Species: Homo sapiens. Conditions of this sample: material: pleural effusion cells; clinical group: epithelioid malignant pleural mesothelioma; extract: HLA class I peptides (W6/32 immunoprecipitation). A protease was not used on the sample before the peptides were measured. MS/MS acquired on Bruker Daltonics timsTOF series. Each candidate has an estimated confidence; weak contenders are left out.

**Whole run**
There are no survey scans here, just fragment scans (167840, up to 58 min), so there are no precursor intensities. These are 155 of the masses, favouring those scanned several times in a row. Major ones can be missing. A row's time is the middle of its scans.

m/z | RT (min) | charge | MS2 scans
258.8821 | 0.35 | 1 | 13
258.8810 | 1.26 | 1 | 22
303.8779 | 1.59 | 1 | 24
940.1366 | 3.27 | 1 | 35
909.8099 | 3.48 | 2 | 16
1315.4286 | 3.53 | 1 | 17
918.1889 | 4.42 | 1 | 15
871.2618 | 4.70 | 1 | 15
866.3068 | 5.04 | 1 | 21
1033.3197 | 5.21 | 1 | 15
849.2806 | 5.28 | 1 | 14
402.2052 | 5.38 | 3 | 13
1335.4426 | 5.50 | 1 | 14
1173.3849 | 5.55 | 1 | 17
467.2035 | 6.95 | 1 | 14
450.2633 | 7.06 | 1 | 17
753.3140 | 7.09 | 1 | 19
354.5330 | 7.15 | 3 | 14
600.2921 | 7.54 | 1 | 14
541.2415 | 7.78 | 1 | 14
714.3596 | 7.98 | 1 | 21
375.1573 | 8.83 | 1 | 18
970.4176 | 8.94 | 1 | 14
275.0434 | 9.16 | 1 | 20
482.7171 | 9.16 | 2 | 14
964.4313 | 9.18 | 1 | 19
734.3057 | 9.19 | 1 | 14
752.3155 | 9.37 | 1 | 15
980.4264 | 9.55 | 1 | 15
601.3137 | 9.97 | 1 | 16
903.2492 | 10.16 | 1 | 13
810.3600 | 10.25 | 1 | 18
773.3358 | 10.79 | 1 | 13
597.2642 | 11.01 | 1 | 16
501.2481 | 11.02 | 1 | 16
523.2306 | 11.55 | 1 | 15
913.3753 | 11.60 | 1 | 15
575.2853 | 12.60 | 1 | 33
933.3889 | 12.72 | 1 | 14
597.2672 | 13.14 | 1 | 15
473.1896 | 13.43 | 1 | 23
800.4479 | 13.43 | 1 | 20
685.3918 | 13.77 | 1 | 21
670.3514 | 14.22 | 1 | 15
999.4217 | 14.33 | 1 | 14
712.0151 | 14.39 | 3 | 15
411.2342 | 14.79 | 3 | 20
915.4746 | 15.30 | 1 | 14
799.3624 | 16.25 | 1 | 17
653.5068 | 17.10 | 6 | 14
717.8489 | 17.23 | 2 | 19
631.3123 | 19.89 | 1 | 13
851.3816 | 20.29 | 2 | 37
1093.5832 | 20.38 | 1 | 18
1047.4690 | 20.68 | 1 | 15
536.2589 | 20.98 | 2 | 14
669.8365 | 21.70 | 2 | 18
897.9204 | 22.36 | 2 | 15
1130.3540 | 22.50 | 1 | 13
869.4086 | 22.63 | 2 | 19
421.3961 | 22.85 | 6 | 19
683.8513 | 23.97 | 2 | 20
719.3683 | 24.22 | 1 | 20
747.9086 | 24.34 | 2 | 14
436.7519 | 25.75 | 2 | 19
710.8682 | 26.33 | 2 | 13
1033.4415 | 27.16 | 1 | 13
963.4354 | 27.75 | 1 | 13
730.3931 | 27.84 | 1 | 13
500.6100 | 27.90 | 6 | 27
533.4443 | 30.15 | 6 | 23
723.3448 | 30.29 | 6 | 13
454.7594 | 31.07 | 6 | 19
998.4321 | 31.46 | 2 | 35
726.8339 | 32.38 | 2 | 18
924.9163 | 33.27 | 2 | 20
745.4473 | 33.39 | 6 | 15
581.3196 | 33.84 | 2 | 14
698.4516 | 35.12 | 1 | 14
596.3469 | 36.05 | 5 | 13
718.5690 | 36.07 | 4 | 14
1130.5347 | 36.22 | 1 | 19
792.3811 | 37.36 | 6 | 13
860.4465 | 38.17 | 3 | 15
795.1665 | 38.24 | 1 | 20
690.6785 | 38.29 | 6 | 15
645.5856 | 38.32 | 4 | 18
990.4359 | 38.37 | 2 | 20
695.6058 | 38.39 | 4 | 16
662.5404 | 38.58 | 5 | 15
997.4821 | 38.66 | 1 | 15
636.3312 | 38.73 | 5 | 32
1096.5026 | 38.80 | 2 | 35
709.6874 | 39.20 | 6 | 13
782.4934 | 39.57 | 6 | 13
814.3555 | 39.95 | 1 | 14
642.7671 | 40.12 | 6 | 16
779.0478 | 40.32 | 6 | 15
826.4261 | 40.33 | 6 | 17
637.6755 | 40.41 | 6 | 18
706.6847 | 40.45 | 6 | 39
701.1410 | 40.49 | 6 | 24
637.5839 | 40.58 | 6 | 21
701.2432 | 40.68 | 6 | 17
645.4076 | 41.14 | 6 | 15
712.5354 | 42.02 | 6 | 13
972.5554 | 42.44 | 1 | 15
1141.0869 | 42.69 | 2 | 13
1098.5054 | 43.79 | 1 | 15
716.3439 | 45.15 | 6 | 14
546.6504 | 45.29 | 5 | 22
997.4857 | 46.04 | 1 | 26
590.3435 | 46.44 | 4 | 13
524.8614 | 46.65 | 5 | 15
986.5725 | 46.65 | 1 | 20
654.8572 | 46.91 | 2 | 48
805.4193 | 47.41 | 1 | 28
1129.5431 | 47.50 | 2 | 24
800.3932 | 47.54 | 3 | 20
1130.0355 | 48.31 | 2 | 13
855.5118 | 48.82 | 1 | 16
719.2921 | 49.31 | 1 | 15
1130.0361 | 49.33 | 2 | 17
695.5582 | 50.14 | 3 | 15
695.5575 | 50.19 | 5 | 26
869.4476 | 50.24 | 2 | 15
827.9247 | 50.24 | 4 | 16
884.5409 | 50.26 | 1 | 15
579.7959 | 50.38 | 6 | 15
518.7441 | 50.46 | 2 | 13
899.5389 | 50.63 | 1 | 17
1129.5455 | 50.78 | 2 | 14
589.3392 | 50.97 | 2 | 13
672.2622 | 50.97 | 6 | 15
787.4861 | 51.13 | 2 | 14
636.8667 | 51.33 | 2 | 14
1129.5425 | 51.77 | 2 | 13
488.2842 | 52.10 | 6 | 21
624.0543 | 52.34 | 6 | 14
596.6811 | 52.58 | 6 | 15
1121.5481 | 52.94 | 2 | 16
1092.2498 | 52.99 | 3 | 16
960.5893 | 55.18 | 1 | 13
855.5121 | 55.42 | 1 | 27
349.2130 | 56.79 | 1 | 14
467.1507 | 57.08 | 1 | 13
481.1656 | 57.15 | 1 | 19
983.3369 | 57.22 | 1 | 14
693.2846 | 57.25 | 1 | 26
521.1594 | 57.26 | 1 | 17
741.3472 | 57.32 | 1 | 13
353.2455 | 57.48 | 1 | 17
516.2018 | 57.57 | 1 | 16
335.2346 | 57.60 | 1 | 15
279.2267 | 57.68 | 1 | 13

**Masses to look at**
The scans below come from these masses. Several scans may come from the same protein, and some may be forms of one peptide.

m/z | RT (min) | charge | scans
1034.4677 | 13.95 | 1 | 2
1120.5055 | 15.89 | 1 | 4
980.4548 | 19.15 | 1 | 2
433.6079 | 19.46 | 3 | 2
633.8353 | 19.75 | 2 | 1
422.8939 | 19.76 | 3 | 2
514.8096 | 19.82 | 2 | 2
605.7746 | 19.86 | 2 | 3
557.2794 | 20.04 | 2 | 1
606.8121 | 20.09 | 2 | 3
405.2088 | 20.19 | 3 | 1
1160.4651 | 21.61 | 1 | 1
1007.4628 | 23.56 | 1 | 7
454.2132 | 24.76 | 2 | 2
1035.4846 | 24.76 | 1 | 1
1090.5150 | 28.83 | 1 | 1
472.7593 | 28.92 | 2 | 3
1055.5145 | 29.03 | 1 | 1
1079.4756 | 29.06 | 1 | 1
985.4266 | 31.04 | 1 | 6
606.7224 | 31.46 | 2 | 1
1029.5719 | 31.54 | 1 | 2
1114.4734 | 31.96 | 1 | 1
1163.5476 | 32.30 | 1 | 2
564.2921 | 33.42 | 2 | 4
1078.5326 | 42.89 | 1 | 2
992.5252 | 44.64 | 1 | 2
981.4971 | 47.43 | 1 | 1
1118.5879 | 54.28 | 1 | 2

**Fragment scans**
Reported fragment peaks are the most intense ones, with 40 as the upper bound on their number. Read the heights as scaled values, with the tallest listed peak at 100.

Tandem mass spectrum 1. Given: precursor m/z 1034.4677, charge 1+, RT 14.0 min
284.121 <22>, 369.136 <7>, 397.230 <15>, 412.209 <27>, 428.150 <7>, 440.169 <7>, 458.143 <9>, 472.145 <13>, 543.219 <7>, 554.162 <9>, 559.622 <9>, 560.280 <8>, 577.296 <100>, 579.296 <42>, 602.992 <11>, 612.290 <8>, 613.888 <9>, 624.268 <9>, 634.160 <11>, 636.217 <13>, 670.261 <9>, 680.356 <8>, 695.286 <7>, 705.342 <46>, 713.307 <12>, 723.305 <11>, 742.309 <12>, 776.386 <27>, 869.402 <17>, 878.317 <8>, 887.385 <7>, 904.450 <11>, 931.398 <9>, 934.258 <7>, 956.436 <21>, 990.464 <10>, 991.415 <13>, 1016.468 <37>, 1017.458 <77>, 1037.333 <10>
Matches:
#1 EEAGAPDAKF (confidence 0.99)
From: Arf-GAP with GTPase, ANK repeat and PH domain-containing protein 2 (AGAP2, Q99490)
Peak identities:
- internal APD, 284.121
- internal PDAK, 412.209
- b5-H2O, 440.169
- y5-NH3, 560.280
- y5, 577.296
- b7, 670.261
- y7, 705.342
- b8-H2O, 723.305
- y8, 776.386
- b9, 869.402
- y9-H2O, 887.385
- p-H2O, 1016.468
- p-NH3, 1017.458

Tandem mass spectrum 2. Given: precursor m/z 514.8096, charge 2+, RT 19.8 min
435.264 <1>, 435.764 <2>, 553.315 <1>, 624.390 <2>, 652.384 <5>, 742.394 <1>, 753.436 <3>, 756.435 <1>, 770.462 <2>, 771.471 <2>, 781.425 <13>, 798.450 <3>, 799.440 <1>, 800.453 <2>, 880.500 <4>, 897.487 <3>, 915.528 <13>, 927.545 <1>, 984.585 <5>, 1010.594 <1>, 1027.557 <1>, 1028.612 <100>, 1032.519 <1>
Matches: no peptide assigned

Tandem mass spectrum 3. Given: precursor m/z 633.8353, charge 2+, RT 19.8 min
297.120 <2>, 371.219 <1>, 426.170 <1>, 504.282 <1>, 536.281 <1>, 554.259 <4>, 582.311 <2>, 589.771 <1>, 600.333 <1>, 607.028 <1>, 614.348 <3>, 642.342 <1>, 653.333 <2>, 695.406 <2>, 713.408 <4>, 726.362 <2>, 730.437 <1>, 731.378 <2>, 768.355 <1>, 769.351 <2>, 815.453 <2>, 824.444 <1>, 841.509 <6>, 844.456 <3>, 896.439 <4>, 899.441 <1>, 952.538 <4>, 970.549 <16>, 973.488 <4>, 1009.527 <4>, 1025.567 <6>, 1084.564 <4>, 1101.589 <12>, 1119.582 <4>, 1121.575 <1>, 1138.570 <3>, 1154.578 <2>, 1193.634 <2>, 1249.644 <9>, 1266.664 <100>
Matches:
#1 KEIKDVKEMF (confidence 0.99)
From: Disabled homolog 2 (DAB2, P98082)
Peak identities:
- y2, 297.120
- b3, 371.219
- y3, 426.170
- y4, 554.259
- b5, 614.348
- y5, 653.333
- b6-H2O, 695.406
- b6, 713.408
- y6, 768.355
- b7, 841.509
- y7, 896.439
- b8-H2O, 952.538
- b8, 970.549
- y8, 1009.527
- b9-NH3, 1084.564
- b9, 1101.589
- y9, 1138.570
- p, 1266.664

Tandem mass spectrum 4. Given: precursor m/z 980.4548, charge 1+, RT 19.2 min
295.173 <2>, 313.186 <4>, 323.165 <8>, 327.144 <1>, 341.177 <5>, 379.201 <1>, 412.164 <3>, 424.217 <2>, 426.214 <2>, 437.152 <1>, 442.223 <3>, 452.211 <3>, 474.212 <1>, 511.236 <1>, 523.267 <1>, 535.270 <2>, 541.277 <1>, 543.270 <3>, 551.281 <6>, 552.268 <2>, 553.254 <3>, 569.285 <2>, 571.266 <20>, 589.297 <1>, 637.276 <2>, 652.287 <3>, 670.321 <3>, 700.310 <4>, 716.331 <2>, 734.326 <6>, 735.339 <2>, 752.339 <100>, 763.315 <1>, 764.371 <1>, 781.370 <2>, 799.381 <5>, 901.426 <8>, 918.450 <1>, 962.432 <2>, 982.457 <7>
Matches:
#1 EVPGSVTEY (confidence 0.99)
From: Mannose-6-phosphate isomerase (MPI, P34949)
Peak identities:
- internal VPGS, 341.177
- y3, 412.164
- internal PGSVT, 442.223
- b5-H2O, 452.211
- y4, 511.236
- b6-H2O, 551.281
- b6, 569.285
- internal PGSVTE, 571.266
- y6-H2O, 637.276
- b7, 670.321
- y7-H2O, 734.326
- y7-H2O M+1, 735.339
- y7, 752.339
- b8-H2O, 781.370
- b8, 799.381
- p-H2O, 962.432

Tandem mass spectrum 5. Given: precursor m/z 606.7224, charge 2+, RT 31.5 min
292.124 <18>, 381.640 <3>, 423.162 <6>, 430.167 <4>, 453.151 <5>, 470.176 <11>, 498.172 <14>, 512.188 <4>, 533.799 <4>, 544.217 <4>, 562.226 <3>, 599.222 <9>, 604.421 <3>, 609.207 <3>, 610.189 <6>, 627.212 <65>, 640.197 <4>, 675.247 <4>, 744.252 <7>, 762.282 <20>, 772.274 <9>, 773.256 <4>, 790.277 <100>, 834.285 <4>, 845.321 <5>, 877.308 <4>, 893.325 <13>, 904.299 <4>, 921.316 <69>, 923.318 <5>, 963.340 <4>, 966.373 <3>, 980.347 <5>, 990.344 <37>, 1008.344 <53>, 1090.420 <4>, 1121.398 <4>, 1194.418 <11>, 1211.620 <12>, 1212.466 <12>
Matches:
#1 DMNHEYMSW (confidence 0.99)
From: T cell receptor beta variable 6-5 (TRBV6-5, A0A0K0K1A5)
Peak identities:
- y2, 292.124
- y3, 423.162
- internal HEY, 430.167
- a4, 470.176
- b4, 498.172
- internal MNHE, 512.188
- internal NHEY, 544.217
- a5, 599.222
- b5-H2O, 609.207
- b5-NH3, 610.189
- b5, 627.212
- a6, 762.282
- b6-H2O, 772.274
- b6-NH3, 773.256
- b6, 790.277
- a7, 893.325
- b7-NH3, 904.299
- b7, 921.316
- y7, 966.373
- a8, 980.347
- b8-H2O, 990.344
- b8, 1008.344

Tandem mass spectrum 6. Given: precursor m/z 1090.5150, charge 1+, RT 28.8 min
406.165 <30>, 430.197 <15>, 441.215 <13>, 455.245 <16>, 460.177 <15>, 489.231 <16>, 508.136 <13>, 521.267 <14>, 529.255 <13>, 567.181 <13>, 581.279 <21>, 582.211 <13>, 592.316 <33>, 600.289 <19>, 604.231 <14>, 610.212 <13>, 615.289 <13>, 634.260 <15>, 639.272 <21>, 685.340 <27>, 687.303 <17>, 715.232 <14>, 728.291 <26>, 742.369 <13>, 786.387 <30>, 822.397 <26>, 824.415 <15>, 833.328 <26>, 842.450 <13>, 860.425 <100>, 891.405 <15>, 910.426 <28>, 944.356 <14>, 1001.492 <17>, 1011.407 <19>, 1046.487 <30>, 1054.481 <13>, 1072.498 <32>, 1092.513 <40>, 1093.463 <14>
Matches:
#1 ETPPLFHSY (confidence 0.75)
#2 AEATVQAAGMAA (confidence 0.10)
From: Kinesin-like protein KIF24 (KIF24, Q5T7B8), if the peptide is right
Peak identities (first sequence):
- y3, 406.165
- internal PPLFH, 592.316
- b6, 685.340
- b7, 822.397
- y7-H2O, 842.450
- y7, 860.425
- b8-H2O, 891.405
- p-H2O, 1072.498

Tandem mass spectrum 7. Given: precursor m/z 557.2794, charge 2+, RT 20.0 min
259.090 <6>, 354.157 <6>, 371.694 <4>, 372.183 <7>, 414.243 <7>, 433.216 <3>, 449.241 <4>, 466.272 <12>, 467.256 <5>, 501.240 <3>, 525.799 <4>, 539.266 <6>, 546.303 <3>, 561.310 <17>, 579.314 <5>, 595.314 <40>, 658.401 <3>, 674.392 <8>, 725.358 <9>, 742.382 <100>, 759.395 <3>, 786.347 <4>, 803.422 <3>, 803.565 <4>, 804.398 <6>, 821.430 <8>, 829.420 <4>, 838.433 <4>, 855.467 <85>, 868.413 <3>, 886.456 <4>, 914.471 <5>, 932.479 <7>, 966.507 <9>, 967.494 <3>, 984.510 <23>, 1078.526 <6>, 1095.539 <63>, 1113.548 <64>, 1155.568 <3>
Matches:
#1 EELFERKY (confidence 0.99)
From: General transcription factor II-I (GTF2I, P78347)
Peak identities:
- b2, 259.090
- b3-H2O, 354.157
- y5²⁺, 371.694
- internal ERK, 414.243
- internal FER, 433.216
- y3-NH3, 449.241
- y3, 466.272
- internal LFER, 546.303
- internal FERK, 561.310
- y4, 595.314
- y5-NH3, 725.358
- y5, 742.382
- y6-NH3, 838.433
- y6, 855.467
- b7-H2O, 914.471
- b7, 932.479
- y7-H2O, 966.507
- y7-NH3, 967.494
- y7, 984.510
- p, 1113.548

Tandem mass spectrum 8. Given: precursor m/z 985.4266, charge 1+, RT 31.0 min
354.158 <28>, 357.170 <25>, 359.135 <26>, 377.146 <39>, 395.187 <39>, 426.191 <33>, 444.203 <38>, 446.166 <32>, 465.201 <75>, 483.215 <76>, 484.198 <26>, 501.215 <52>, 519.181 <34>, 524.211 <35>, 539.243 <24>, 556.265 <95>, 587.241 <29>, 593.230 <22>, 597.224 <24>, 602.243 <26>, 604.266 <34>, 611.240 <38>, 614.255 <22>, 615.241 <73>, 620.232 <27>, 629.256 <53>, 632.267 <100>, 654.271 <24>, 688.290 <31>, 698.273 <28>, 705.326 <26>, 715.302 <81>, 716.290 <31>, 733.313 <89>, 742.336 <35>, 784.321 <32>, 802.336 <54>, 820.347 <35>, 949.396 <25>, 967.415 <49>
Matches:
#1 ENISGMTSF (confidence 0.99)
From: E3 ubiquitin-protein ligase MYCBP2 (MYCBP2, O75592)
Peak identities:
- y3, 354.158
- b3, 357.170
- internal SGMT, 377.146
- b4-H2O, 426.191
- b4, 444.203
- b5-H2O, 483.215
- b5-NH3, 484.198
- b5, 501.215
- y5-H2O, 524.211
- a6, 604.266
- y6-H2O, 611.240
- b6-H2O, 614.255
- b6-NH3, 615.241
- y6, 629.256
- b6, 632.267
- a7, 705.326
- b7-H2O, 715.302
- b7-NH3, 716.290
- b7, 733.313
- y7, 742.336
- b8-H2O, 802.336
- b8, 820.347
- p-H2O, 967.415

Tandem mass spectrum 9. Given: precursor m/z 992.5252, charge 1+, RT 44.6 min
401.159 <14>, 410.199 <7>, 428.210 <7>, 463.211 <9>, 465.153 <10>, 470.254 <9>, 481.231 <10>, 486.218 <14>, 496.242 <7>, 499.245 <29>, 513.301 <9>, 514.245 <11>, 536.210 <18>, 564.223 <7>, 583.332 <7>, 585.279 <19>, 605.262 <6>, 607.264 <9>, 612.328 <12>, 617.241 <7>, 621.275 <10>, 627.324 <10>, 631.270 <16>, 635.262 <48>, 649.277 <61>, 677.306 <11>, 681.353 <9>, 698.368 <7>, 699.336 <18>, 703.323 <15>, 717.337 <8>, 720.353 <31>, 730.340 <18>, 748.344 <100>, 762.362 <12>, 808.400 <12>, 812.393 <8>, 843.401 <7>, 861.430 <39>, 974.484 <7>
Matches:
#1 IAYDGEVLL (confidence 0.99)
From: E3 ubiquitin-protein ligase MYCBP2 (MYCBP2, O75592)
Peak identities:
- internal DGEV, 401.159
- b4, 463.211
- internal YDGE, 465.153
- a6, 621.275
- y6-H2O, 627.324
- b6-H2O, 631.270
- b6, 649.277
- a7, 720.353
- b7-H2O, 730.340
- b7, 748.344
- y7, 808.400
- b8, 861.430

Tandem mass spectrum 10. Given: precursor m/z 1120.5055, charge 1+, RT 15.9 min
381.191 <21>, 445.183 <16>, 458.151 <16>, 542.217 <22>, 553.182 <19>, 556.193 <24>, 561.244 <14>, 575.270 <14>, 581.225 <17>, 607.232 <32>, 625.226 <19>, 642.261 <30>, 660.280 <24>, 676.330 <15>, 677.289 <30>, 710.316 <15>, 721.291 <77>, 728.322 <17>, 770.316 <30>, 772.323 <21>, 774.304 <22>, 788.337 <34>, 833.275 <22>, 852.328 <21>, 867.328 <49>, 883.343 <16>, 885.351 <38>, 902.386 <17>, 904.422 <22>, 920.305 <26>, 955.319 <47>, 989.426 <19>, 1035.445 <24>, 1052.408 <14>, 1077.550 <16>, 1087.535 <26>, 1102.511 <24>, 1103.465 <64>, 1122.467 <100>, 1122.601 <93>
Matches:
#1 SEIDTNQNSL (confidence 0.99)
From: Disabled homolog 2 (DAB2, P98082)
Peak identities:
- b4, 445.183
- y5, 575.270
- b6-H2O, 642.261
- b6, 660.280
- y6, 676.330
- b7-H2O, 770.316
- y7-NH3, 774.304
- b7, 788.337
- b8-NH3, 885.351
- b8, 902.386
- y8, 904.422
- b9, 989.426
- p-H2O, 1102.511
- p-NH3, 1103.465

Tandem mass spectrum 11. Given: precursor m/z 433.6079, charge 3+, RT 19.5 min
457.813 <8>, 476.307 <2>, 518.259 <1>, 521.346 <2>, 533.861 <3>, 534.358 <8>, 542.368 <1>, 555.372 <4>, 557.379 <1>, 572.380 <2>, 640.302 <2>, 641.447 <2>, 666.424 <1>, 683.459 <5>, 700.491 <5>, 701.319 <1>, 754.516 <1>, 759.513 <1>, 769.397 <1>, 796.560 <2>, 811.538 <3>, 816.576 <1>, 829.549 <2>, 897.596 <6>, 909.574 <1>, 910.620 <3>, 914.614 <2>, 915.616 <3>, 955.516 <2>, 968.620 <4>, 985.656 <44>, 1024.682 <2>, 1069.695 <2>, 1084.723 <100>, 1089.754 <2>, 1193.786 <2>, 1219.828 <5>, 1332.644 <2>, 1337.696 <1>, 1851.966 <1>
Matches:
#1 DVVATLKKIRR (confidence 0.99)
From: Hepatoma-derived growth factor-related protein 2 (HDGFL2, Q7Z4V5)
Peak identities:
- y7²⁺, 457.813
- y9-H2O²⁺, 533.861
- y9-NH3²⁺, 534.358
- y4-NH3, 555.372
- y5-NH3, 683.459
- y5, 700.491
- y6-NH3, 796.560
- y7-NH3, 897.596
- y7, 914.614
- b9, 968.620
- y8, 985.656
- y9, 1084.723

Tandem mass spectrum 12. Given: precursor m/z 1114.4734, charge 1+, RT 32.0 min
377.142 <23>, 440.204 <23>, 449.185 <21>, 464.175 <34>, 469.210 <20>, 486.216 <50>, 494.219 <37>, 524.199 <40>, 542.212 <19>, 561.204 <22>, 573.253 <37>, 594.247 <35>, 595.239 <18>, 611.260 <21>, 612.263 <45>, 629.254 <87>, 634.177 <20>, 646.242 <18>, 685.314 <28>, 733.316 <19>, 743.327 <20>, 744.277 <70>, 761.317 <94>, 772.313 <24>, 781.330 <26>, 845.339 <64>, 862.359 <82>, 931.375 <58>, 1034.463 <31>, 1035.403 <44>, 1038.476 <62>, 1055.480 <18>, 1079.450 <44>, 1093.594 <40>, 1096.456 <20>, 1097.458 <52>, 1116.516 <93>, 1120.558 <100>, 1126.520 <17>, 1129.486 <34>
Relative to scan 8, the neutral mass is about 129.05 Da heavier. Recurring here: that scan's y6. Moved by the same mass: scan 8's b3 to 486.216 (b4 here), b4 to 573.253 (b5 here), b6 to 761.317 (b7 here), b7 to 862.359 (b8 here).
Matches:
#1 EENISGMTSF (confidence 0.90)
From: E3 ubiquitin-protein ligase MYCBP2 (MYCBP2, O75592)
Peak identities:
- internal SGMT, 377.142
- b4, 486.216
- y5-H2O, 524.199
- y5, 542.212
- b5, 573.253
- y6-H2O, 611.260
- b6-H2O, 612.263
- y6, 629.254
- a7, 733.316
- b7-H2O, 743.327
- b7-NH3, 744.277
- b7, 761.317
- b8-NH3, 845.339
- b8, 862.359
- b9-H2O, 931.375
- p-H2O, 1096.456
- p-NH3, 1097.458

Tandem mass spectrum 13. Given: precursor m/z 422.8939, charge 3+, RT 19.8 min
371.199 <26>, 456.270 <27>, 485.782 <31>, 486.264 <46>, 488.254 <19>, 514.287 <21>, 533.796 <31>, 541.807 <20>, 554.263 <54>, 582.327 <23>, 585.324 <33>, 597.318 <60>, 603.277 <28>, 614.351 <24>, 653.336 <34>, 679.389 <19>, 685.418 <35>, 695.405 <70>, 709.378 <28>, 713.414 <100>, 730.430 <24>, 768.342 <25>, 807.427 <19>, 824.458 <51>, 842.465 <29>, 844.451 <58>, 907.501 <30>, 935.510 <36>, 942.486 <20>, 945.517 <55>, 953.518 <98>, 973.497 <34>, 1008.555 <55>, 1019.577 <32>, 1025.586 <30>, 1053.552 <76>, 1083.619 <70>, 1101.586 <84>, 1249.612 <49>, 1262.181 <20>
Same neutral mass as scan 3, at another charge and at about the same time. Shared peaks include scan 3's b5, b6, b9, y4, y5 and y6.
Matches:
#1 KEIKDVKEMF (confidence 0.99)
From: Disabled homolog 2 (DAB2, P98082)
Peak identities:
- b8²⁺, 485.782
- internal VKEM, 488.254
- y4, 554.263
- b5-NH3, 597.318
- b5, 614.351
- y5, 653.336
- a6, 685.418
- b6-H2O, 695.405
- b6, 713.414
- y6, 768.342
- b8-NH3, 953.518
- b9, 1101.586

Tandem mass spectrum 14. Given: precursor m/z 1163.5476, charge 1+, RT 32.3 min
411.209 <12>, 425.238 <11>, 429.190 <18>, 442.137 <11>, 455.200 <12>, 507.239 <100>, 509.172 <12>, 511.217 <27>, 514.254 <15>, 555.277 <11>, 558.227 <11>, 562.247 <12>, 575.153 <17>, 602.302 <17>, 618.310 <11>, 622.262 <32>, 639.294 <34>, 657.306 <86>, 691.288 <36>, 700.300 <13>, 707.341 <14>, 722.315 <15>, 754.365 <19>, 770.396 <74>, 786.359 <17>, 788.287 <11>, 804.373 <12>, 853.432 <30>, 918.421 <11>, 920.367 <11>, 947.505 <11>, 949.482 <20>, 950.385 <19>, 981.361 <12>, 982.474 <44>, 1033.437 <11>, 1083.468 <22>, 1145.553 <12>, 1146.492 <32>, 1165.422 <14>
Matches:
#1 VEAELDPVEY (confidence 0.99)
From: Ribonuclease P protein subunit p20 (POP7, O75817)
Peak identities:
- internal LDPV, 425.238
- b4, 429.190
- y4, 507.239
- y5, 622.262
- b6-H2O, 639.294
- b6, 657.306
- b7, 754.365
- b8, 853.432
- b9, 982.474
- p-H2O, 1145.553
- p-NH3, 1146.492

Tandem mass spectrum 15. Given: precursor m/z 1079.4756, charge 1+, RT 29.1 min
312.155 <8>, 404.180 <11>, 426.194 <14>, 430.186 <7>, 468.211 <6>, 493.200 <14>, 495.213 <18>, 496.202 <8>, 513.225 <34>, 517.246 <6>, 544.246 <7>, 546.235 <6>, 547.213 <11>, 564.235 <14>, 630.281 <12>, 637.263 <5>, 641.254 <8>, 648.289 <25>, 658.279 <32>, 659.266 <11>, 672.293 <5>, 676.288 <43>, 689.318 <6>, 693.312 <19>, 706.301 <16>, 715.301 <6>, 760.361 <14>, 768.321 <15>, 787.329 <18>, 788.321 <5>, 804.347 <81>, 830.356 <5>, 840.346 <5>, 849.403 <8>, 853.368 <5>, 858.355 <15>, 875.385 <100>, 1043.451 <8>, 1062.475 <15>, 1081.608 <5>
Matches:
#1 DPVNSYQAW (confidence 0.99)
From: Zinc finger protein 516 (ZNF516, Q92618) (or a close relative)
Peak identities:
- b3, 312.155
- y3, 404.180
- b4, 426.194
- internal NSYQ, 493.200
- b5-H2O, 495.213
- b5-NH3, 496.202
- b5, 513.225
- y5-NH3, 637.263
- a6, 648.289
- b6-H2O, 658.279
- b6-NH3, 659.266
- b6, 676.288
- internal PVNSYQ, 689.318
- y6, 768.321
- b7-NH3, 787.329
- b7-NH3 M+1, 788.321
- b7, 804.347
- b8-NH3, 858.355
- b8, 875.385

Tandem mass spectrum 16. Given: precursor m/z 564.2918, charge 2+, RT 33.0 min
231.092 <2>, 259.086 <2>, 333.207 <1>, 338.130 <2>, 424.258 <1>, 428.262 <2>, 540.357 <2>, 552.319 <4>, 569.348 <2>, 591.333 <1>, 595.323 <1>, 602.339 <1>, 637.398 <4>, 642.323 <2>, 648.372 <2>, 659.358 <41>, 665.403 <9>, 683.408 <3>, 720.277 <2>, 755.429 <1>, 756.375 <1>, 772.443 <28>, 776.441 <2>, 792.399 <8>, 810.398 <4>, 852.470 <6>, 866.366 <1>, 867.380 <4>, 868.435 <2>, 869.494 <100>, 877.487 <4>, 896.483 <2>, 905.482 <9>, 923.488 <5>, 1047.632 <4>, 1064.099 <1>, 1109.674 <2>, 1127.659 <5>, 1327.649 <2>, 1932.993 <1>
Matches:
#1 EEPLGRQLW (confidence 0.99)
From: Arf-GAP with GTPase, ANK repeat and PH domain-containing protein 2 (AGAP2, Q99490)
Peak identities:
- a2, 231.092
- b2, 259.086
- b3-H2O, 338.130
- internal PLGR, 424.258
- internal PLGRQ, 552.319
- y4, 602.339
- y5-NH3, 642.323
- y5, 659.358
- internal PLGRQL, 665.403
- y6, 772.443
- b7-H2O, 792.399
- b7, 810.398
- y7-NH3, 852.470
- y7, 869.494
- b8-H2O, 905.482
- b8, 923.488

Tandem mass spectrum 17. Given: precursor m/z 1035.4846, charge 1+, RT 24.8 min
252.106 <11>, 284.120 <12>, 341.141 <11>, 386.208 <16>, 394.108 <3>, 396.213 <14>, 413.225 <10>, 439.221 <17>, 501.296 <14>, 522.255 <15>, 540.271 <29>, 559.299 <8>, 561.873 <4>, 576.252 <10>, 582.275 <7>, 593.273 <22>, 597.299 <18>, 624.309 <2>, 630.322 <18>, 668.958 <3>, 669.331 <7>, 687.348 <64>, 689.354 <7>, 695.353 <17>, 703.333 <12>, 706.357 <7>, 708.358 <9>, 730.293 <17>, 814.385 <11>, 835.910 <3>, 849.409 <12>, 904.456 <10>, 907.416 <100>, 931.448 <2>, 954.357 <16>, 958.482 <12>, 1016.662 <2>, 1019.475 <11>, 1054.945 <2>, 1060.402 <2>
Matches:
#1 GAPDAKFSGW (confidence 0.99)
From: Arf-GAP with GTPase, ANK repeat and PH domain-containing protein 2 (AGAP2, Q99490)
Peak identities:
- internal APD, 284.120
- b4, 341.141
- b6-H2O, 522.255
- b6, 540.271
- y5, 624.309
- b7-H2O, 669.331
- b7, 687.348
- y6, 695.353
- b9-NH3, 814.385
- y8, 907.416

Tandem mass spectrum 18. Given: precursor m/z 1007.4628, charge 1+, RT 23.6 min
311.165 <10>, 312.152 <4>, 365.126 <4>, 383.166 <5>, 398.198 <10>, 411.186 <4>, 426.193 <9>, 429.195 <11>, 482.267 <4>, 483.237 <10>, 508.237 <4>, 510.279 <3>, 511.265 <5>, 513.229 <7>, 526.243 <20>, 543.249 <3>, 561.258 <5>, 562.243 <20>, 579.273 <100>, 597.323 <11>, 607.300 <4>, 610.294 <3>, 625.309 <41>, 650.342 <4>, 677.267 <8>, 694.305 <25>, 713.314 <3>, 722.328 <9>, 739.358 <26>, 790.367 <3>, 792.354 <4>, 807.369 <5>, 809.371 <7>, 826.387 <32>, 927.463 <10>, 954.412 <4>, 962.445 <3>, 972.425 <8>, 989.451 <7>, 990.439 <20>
Matches:
#1 AELDPVNSY (confidence 0.99)
From: Zinc finger protein 516 (ZNF516, Q92618)
Peak identities:
- internal PVN, 311.165
- internal DPV, 312.152
- y3, 383.166
- internal PVNS, 398.198
- b4-H2O, 411.186
- internal DPVN, 426.193
- b4, 429.195
- b5-H2O, 508.237
- b5, 526.243
- y5-H2O, 561.258
- y5-NH3, 562.243
- y5, 579.273
- a6, 597.323
- b6-H2O, 607.300
- b6, 625.309
- y6-NH3, 677.267
- y6, 694.305
- b7-NH3, 722.328
- b7, 739.358
- y7-NH3, 790.367
- y7, 807.369
- b8-NH3, 809.371
- b8, 826.387
- p-H2O, 989.451
- p-NH3, 990.439

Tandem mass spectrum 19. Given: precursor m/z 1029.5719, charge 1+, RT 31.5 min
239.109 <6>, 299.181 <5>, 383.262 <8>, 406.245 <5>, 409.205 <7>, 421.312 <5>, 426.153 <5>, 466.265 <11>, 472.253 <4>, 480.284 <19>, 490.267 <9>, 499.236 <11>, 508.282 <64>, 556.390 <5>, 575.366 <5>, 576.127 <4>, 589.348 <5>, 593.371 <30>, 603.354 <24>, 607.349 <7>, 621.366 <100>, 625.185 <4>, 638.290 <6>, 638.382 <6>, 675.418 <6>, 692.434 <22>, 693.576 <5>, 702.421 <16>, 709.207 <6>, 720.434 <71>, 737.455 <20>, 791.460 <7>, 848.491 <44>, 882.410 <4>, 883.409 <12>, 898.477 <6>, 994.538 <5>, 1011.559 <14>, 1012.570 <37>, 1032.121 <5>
Matches:
#1 HTVGLIVQY (confidence 0.99)
From: Inositol polyphosphate 4-phosphatase type II (INPP4B, O15327)
Peak identities:
- b2, 239.109
- internal VGLI, 383.262
- y3, 409.205
- a5, 480.284
- b5-H2O, 490.267
- b5, 508.282
- a6, 593.371
- b6-H2O, 603.354
- b6, 621.366
- a7, 692.434
- b7-H2O, 702.421
- b7, 720.434
- y7, 791.460
- b8, 848.491
- p-H2O, 1011.559

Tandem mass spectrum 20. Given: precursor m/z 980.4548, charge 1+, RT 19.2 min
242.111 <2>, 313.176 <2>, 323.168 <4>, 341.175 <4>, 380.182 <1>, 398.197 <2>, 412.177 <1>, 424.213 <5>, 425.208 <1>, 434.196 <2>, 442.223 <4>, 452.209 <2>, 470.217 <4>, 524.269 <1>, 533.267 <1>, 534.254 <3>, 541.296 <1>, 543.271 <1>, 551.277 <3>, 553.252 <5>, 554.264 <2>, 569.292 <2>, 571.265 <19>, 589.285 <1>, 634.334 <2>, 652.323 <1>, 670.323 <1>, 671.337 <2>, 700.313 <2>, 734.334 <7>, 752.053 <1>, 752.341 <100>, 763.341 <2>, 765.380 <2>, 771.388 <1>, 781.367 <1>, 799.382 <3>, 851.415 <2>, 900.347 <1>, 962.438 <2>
The same precursor as scan 4 and at about the same time. Shared peaks include that scan's b6, b7, b8 and y7.
Matches:
#1 EVPGSVTEY (confidence 0.99)
From: Mannose-6-phosphate isomerase (MPI, P34949)
Peak identities:
- internal PGS, 242.111
- y3, 412.177
- a5, 442.223
- b5-H2O, 452.209
- b5, 470.217
- a6, 541.296
- b6-H2O, 551.277
- b6, 569.292
- internal PGSVTE, 571.265
- b7-H2O, 652.323
- b7, 670.323
- y7-H2O, 734.334
- y7, 752.341
- a8, 771.388
- b8-H2O, 781.367
- b8, 799.382
- y8, 851.415
- p-H2O, 962.438

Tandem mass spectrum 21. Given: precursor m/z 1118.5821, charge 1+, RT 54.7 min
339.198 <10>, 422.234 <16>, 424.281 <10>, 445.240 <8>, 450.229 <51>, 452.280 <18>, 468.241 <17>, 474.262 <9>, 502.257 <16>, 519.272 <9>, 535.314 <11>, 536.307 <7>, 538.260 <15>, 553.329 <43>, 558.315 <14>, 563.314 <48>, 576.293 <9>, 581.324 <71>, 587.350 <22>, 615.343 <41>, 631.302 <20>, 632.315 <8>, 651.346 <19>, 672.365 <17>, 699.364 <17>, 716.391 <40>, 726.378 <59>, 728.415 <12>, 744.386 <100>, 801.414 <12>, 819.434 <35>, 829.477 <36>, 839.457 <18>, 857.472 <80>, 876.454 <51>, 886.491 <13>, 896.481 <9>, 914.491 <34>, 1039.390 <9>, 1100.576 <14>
Matches:
#1 ELGPALYLGW (confidence 0.99)
From: Claudin-15 (CLDN15, P56746)
Peak identities:
- internal LGPA, 339.198
- internal PALY, 445.240
- b5-H2O, 450.229
- b5, 468.241
- y4, 538.260
- a6, 553.329
- b6-H2O, 563.314
- b6, 581.324
- internal PALYLG, 615.343
- y5, 651.346
- a7, 716.391
- b7-H2O, 726.378
- b7, 744.386
- y7, 819.434
- a8, 829.477
- b8-H2O, 839.457
- b8, 857.472
- y8, 876.454
- a9, 886.491
- b9-H2O, 896.481
- b9, 914.491
- p-H2O, 1100.576

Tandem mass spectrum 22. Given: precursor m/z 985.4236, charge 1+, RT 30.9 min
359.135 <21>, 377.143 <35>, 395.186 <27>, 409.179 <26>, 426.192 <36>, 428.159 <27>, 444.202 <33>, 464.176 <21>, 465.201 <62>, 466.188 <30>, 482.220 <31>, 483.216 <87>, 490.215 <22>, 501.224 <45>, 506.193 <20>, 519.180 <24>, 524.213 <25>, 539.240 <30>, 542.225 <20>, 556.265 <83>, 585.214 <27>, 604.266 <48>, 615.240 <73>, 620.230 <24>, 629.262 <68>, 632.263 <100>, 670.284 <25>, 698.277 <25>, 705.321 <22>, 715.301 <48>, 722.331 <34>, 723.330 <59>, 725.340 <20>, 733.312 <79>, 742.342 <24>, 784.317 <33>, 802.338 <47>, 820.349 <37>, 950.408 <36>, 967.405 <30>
Same precursor as scan 8 and at about the same time. Recurring here: that scan's b4, b5, b6, b7, b8, y6 and y7.
Matches:
#1 ENISGMTSF (confidence 0.99)
From: E3 ubiquitin-protein ligase MYCBP2 (MYCBP2, O75592)
Peak identities:
- internal SGMT, 377.143
- b4-H2O, 426.192
- b4, 444.202
- b5-H2O, 483.216
- b5, 501.224
- y5-H2O, 524.213
- y5, 542.225
- a6, 604.266
- b6-NH3, 615.240
- y6, 629.262
- b6, 632.263
- a7, 705.321
- b7-H2O, 715.301
- b7, 733.312
- y7, 742.342
- b8-H2O, 802.338
- b8, 820.349
- p-H2O, 967.405

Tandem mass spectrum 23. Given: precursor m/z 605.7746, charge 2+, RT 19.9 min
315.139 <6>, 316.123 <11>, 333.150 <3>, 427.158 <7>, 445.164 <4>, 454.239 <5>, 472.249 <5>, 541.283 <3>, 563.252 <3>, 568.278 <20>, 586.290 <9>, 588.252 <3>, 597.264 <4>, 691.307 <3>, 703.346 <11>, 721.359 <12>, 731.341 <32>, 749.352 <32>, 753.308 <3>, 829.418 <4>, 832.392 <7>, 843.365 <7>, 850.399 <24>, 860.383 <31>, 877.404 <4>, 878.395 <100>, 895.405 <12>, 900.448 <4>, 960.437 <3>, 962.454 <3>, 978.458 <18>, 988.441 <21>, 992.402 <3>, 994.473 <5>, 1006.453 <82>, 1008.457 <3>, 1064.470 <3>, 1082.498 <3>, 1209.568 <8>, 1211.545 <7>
Matches:
#1 ESVRNYEQW (confidence 0.99)
From: E3 ubiquitin-protein ligase Itchy homolog (ITCH, Q96J02)
Peak identities:
- y2-H2O, 315.139
- y2-NH3, 316.123
- y2, 333.150
- y3-NH3, 445.164
- b4-H2O, 454.239
- b4, 472.249
- internal RNYE, 563.252
- b5-H2O, 568.278
- b5, 586.290
- p-NH3²⁺, 597.264
- a6, 721.359
- b6-H2O, 731.341
- b6, 749.352
- a7, 850.399
- b7-H2O, 860.383
- b7, 878.395
- y6, 895.405
- a8, 978.458
- b8-H2O, 988.441
- y7, 994.473
- b8, 1006.453
- y8-NH3, 1064.470

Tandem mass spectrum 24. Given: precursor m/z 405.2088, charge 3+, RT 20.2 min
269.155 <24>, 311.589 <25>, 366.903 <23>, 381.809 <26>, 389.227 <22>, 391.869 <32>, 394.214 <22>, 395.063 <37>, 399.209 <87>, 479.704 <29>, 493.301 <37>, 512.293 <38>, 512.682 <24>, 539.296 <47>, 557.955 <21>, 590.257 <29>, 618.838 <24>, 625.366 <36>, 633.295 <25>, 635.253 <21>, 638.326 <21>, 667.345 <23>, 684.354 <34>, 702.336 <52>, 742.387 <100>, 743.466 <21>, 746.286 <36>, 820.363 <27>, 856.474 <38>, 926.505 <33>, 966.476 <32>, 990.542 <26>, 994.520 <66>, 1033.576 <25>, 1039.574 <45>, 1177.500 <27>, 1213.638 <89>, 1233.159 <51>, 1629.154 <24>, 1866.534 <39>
Matches: no peptide assigned

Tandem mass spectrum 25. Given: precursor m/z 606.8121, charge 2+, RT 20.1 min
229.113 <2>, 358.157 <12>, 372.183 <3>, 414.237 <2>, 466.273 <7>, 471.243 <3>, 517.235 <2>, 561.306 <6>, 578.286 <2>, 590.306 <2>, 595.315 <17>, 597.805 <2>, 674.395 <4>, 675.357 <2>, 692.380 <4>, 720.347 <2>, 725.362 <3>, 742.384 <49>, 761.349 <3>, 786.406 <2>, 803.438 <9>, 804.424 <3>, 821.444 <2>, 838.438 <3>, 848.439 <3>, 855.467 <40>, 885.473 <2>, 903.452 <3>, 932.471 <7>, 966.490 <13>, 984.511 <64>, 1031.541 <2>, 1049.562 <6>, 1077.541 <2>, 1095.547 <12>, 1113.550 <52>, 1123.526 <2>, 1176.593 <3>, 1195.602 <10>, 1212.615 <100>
Against scan 7, the neutral mass is about 99.07 Da heavier. The peaks in common include scan 7's y3, y4, y5, y6 and y7. Moved by the same mass: scan 7's b2 to 358.157 (b3 here), b7 to 1031.541 (b8 here).
Matches:
#1 VEELFERKY (confidence 0.99)
From: General transcription factor II-I (GTF2I, P78347)
Peak identities:
- b2, 229.113
- b3, 358.157
- internal ERK, 414.237
- y3, 466.273
- b4, 471.243
- internal FERK, 561.306
- y4-NH3, 578.286
- y4, 595.315
- p-H2O²⁺, 597.805
- y5-NH3, 725.362
- y5, 742.384
- y6-NH3, 838.438
- y6, 855.467
- b7, 903.452
- y7-H2O, 966.490
- y7, 984.511
- b8, 1031.541
- y8-H2O, 1095.547
- y8, 1113.550
- p, 1212.615

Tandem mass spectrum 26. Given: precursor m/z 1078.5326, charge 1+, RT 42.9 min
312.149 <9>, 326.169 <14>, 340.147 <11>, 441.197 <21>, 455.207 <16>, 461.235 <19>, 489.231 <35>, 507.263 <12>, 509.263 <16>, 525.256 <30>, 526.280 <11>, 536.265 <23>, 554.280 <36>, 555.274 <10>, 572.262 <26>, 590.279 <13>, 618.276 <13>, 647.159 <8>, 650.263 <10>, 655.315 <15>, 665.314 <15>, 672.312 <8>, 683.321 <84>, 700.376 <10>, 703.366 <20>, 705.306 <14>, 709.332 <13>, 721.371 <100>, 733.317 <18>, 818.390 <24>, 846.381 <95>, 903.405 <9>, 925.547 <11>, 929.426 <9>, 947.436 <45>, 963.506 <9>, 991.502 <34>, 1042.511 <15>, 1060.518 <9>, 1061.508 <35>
Matches:
#1 ELDPVEYTL (confidence 0.99)
From: Ribonuclease P protein subunit p20 (POP7, O75817)
Peak identities:
- internal DPV, 312.149
- internal LDP, 326.169
- internal DPVE, 441.197
- b4, 455.207
- internal PVEY, 489.231
- y4, 525.256
- a5, 526.280
- b5-H2O, 536.265
- b5, 554.280
- b5 M+1, 555.274
- internal PVEYT, 590.279
- b6-H2O, 665.314
- b6, 683.321
- y6-H2O, 703.366
- y6, 721.371
- y7-H2O, 818.390
- b7, 846.381
- b8-H2O, 929.426
- b8, 947.436
- p-H2O, 1060.518
- p-NH3, 1061.508

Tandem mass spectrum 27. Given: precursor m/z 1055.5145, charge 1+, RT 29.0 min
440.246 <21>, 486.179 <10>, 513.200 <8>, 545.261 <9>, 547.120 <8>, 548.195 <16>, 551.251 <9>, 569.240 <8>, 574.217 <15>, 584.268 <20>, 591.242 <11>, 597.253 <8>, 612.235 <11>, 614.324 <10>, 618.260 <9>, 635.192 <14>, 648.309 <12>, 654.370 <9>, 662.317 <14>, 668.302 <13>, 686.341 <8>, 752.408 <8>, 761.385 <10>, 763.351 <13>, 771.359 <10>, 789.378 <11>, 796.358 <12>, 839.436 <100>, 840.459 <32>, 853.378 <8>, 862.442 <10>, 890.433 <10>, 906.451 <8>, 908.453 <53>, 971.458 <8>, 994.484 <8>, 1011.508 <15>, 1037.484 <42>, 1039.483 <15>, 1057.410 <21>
Matches:
#1 SESRMVVTF (confidence 0.99)
From: General transcription factor II-I (GTF2I, P78347)
Peak identities:
- b5-NH3, 574.217
- b5, 591.242
- y6, 752.408
- a7, 761.385
- b7-H2O, 771.359
- b7, 789.378
- y7, 839.436
- a8, 862.442
- b8, 890.433
- p-H2O, 1037.484

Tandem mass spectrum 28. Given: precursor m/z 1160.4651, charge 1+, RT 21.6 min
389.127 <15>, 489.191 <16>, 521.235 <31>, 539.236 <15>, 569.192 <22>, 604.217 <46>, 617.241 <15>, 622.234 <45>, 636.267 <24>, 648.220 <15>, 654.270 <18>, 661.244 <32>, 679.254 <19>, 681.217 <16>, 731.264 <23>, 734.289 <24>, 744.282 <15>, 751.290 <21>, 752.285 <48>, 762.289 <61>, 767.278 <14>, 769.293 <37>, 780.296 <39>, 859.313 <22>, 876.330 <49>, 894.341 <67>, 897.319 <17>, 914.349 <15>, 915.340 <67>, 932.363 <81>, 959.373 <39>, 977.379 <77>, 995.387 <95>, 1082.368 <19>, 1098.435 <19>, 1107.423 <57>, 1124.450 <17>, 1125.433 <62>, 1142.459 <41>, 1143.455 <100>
Matches:
#1 EVYDDGTNTF (confidence 0.99)
From: Phosphatidylserine synthase 2 (PTDSS2, Q9BVG9)
Peak identities:
- internal DDGT, 389.127
- y5-H2O, 521.235
- y5, 539.236
- b5-H2O, 604.217
- b5, 622.234
- y6-H2O, 636.267
- y6, 654.270
- b6-H2O, 661.244
- b6, 679.254
- y7-H2O, 751.290
- b7-H2O, 762.289
- y7, 769.293
- b7, 780.296
- b8-H2O, 876.330
- b8, 894.341
- y8-H2O, 914.349
- y8-NH3, 915.340
- y8, 932.363
- b9-H2O, 977.379
- b9, 995.387
- p-H2O, 1142.459
- p-NH3, 1143.455

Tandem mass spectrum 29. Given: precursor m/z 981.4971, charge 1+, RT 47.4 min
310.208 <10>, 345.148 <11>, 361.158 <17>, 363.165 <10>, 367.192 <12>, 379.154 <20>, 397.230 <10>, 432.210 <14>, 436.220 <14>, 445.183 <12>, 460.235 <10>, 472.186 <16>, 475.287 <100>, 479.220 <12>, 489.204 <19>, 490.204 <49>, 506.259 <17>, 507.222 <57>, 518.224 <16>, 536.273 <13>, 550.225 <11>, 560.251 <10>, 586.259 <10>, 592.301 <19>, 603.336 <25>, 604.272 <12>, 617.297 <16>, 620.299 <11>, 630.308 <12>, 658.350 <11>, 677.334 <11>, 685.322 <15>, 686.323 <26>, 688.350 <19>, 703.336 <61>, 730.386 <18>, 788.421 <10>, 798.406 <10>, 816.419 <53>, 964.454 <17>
Matches:
#1 SGFSQPVIF (confidence 0.99)
From: Disabled homolog 2 (DAB2, P98082)
Peak identities:
- internal PVI, 310.208
- internal FSQ-H2O, 345.148
- b4-H2O, 361.158
- internal FSQ, 363.165
- b4, 379.154
- y4, 475.287
- a5, 479.220
- b5-H2O, 489.204
- b5-NH3, 490.204
- b5, 507.222
- b6-H2O, 586.259
- y5, 603.336
- b6, 604.272
- b7-H2O, 685.322
- b7-NH3, 686.323
- b7, 703.336
- a8, 788.421
- b8-H2O, 798.406
- b8, 816.419
- p-NH3, 964.454

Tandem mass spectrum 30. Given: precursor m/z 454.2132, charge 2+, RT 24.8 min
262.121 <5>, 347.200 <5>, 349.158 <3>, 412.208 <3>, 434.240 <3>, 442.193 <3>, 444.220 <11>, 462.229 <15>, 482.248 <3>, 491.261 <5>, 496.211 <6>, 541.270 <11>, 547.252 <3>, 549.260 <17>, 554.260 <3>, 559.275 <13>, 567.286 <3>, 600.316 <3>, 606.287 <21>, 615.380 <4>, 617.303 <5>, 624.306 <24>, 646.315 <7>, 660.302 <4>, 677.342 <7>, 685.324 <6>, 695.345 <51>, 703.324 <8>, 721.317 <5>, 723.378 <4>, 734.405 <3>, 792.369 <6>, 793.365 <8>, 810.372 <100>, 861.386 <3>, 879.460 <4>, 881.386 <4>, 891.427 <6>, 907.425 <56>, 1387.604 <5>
Against scan 17, the neutral mass is about 128.07 Da lighter. The peaks in common include that scan's y5 and y6. Shifted by that mass: that scan's b6 to 412.208 (b4 here), b7 to 559.275 (b5 here).
Matches:
#1 PDAKFSGW (confidence 0.99)
From: Arf-GAP with GTPase, ANK repeat and PH domain-containing protein 2 (AGAP2, Q99490)
Peak identities:
- y2, 262.121
- internal AKF, 347.200
- y3, 349.158
- b4, 412.208
- internal AKFS, 434.240
- internal DAKF, 462.229
- y4, 496.211
- b5-H2O, 541.270
- b5, 559.275
- y5-H2O, 606.287
- y5, 624.306
- b6, 646.315
- y6-H2O, 677.342
- b7-H2O, 685.324
- y6, 695.345
- b7, 703.324
- y7-H2O, 792.369
- y7-NH3, 793.365
- y7, 810.372
- p, 907.425

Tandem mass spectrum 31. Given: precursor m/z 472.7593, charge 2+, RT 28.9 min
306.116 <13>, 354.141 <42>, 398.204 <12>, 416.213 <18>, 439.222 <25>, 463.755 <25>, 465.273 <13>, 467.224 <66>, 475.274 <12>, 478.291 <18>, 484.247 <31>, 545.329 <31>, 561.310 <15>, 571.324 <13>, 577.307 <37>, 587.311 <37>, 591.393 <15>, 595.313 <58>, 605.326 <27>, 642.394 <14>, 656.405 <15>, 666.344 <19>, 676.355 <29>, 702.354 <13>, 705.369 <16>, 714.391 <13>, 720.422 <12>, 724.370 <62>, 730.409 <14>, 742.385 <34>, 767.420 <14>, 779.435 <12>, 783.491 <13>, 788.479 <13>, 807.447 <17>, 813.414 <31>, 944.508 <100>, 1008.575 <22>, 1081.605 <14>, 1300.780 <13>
Matches:
#1 HSEIKFAL (confidence 0.99)
From: Hepatoma-derived growth factor-related protein 2 (HDGFL2, Q7Z4V5)
Peak identities:
- b3, 354.141
- b7-H2O²⁺, 398.204
- a4, 439.222
- p-H2O²⁺, 463.755
- b4, 467.224
- y4, 478.291
- b5-H2O, 577.307
- y5, 591.393
- b5, 595.313
- a6, 714.391
- y6, 720.422
- b6-H2O, 724.370
- b6, 742.385
- y7, 807.447
- b7, 813.414
- p, 944.508

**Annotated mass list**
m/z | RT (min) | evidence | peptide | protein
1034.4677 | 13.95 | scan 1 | EEAGAPDAKF | AGAP2
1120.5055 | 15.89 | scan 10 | SEIDTNQNSL | DAB2
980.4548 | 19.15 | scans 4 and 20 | EVPGSVTEY | MPI
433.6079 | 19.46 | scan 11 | DVVATLKKIRR | HDGFL2
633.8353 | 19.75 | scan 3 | KEIKDVKEMF | DAB2
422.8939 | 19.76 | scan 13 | KEIKDVKEMF | DAB2
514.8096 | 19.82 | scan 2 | unassigned | -
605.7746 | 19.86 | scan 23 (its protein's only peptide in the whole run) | ESVRNYEQW | ITCH (rests on one peptide)
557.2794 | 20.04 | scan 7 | EELFERKY | GTF2I
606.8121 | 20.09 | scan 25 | VEELFERKY | GTF2I
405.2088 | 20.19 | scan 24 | unassigned | -
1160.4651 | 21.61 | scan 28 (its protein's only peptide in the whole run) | EVYDDGTNTF | PTDSS2 (rests on one peptide)
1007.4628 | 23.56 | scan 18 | AELDPVNSY | ZNF516
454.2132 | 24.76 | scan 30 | PDAKFSGW | AGAP2
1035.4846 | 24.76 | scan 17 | GAPDAKFSGW | AGAP2
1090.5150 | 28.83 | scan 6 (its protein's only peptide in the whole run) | ETPPLFHSY (uncertain) | KIF24, if the peptide is right (rests on one peptide)
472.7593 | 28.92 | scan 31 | HSEIKFAL | HDGFL2
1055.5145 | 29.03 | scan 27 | SESRMVVTF | GTF2I
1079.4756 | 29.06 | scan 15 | DPVNSYQAW | ZNF516 (or a close relative)
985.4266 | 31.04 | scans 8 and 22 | ENISGMTSF | MYCBP2
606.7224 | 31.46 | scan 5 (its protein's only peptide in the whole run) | DMNHEYMSW | TRBV6-5 (rests on one peptide)
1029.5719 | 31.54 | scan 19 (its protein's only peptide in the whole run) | HTVGLIVQY | INPP4B (rests on one peptide)
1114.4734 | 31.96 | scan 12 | EENISGMTSF | MYCBP2
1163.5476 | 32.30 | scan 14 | VEAELDPVEY | POP7
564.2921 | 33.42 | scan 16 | EEPLGRQLW | AGAP2
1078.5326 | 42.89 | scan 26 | ELDPVEYTL | POP7
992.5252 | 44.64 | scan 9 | IAYDGEVLL | MYCBP2
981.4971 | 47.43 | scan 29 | SGFSQPVIF | DAB2
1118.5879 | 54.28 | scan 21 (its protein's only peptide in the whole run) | ELGPALYLGW | CLDN15 (rests on one peptide)

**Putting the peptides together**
- Scans 1, 16, 17 and 30: 4 peptides of Arf-GAP with GTPase, ANK repeat and PH domain-containing protein 2 (AGAP2, Q99490). These scans cover residues 459-471 and 1051-1059 of its 1192 residues.
- Scans 3, 10, 13 and 29: 3 peptides of Disabled homolog 2 (DAB2, P98082). These scans cover residues 241-250, 538-546 and 646-655 of its 770 residues.
- Scans 7, 25 and 27: 3 peptides of General transcription factor II-I (GTF2I, P78347). These scans cover residues 17-25 and 365-373 of its 998 residues.
- Scans 8, 9, 12 and 22: 3 peptides of E3 ubiquitin-protein ligase MYCBP2 (MYCBP2, O75592). These scans cover residues 1608-1616 and 1649-1658 of its 4678 residues.
- Scans 11 and 31: 2 peptides of Hepatoma-derived growth factor-related protein 2 (HDGFL2, Q7Z4V5). These scans cover residues 479-486 and 518-528 of its 671 residues.
- Scans 14 and 26: 2 peptides of Ribonuclease P protein subunit p20 (POP7, O75817). These scans cover residues 11-22 of its 140 residues.
- Scans 15 and 18: 2 peptides of Zinc finger protein 516 (ZNF516, Q92618). These scans cover residues 408-419 of its 1163 residues. 1 of the peptides could also come from a close relative.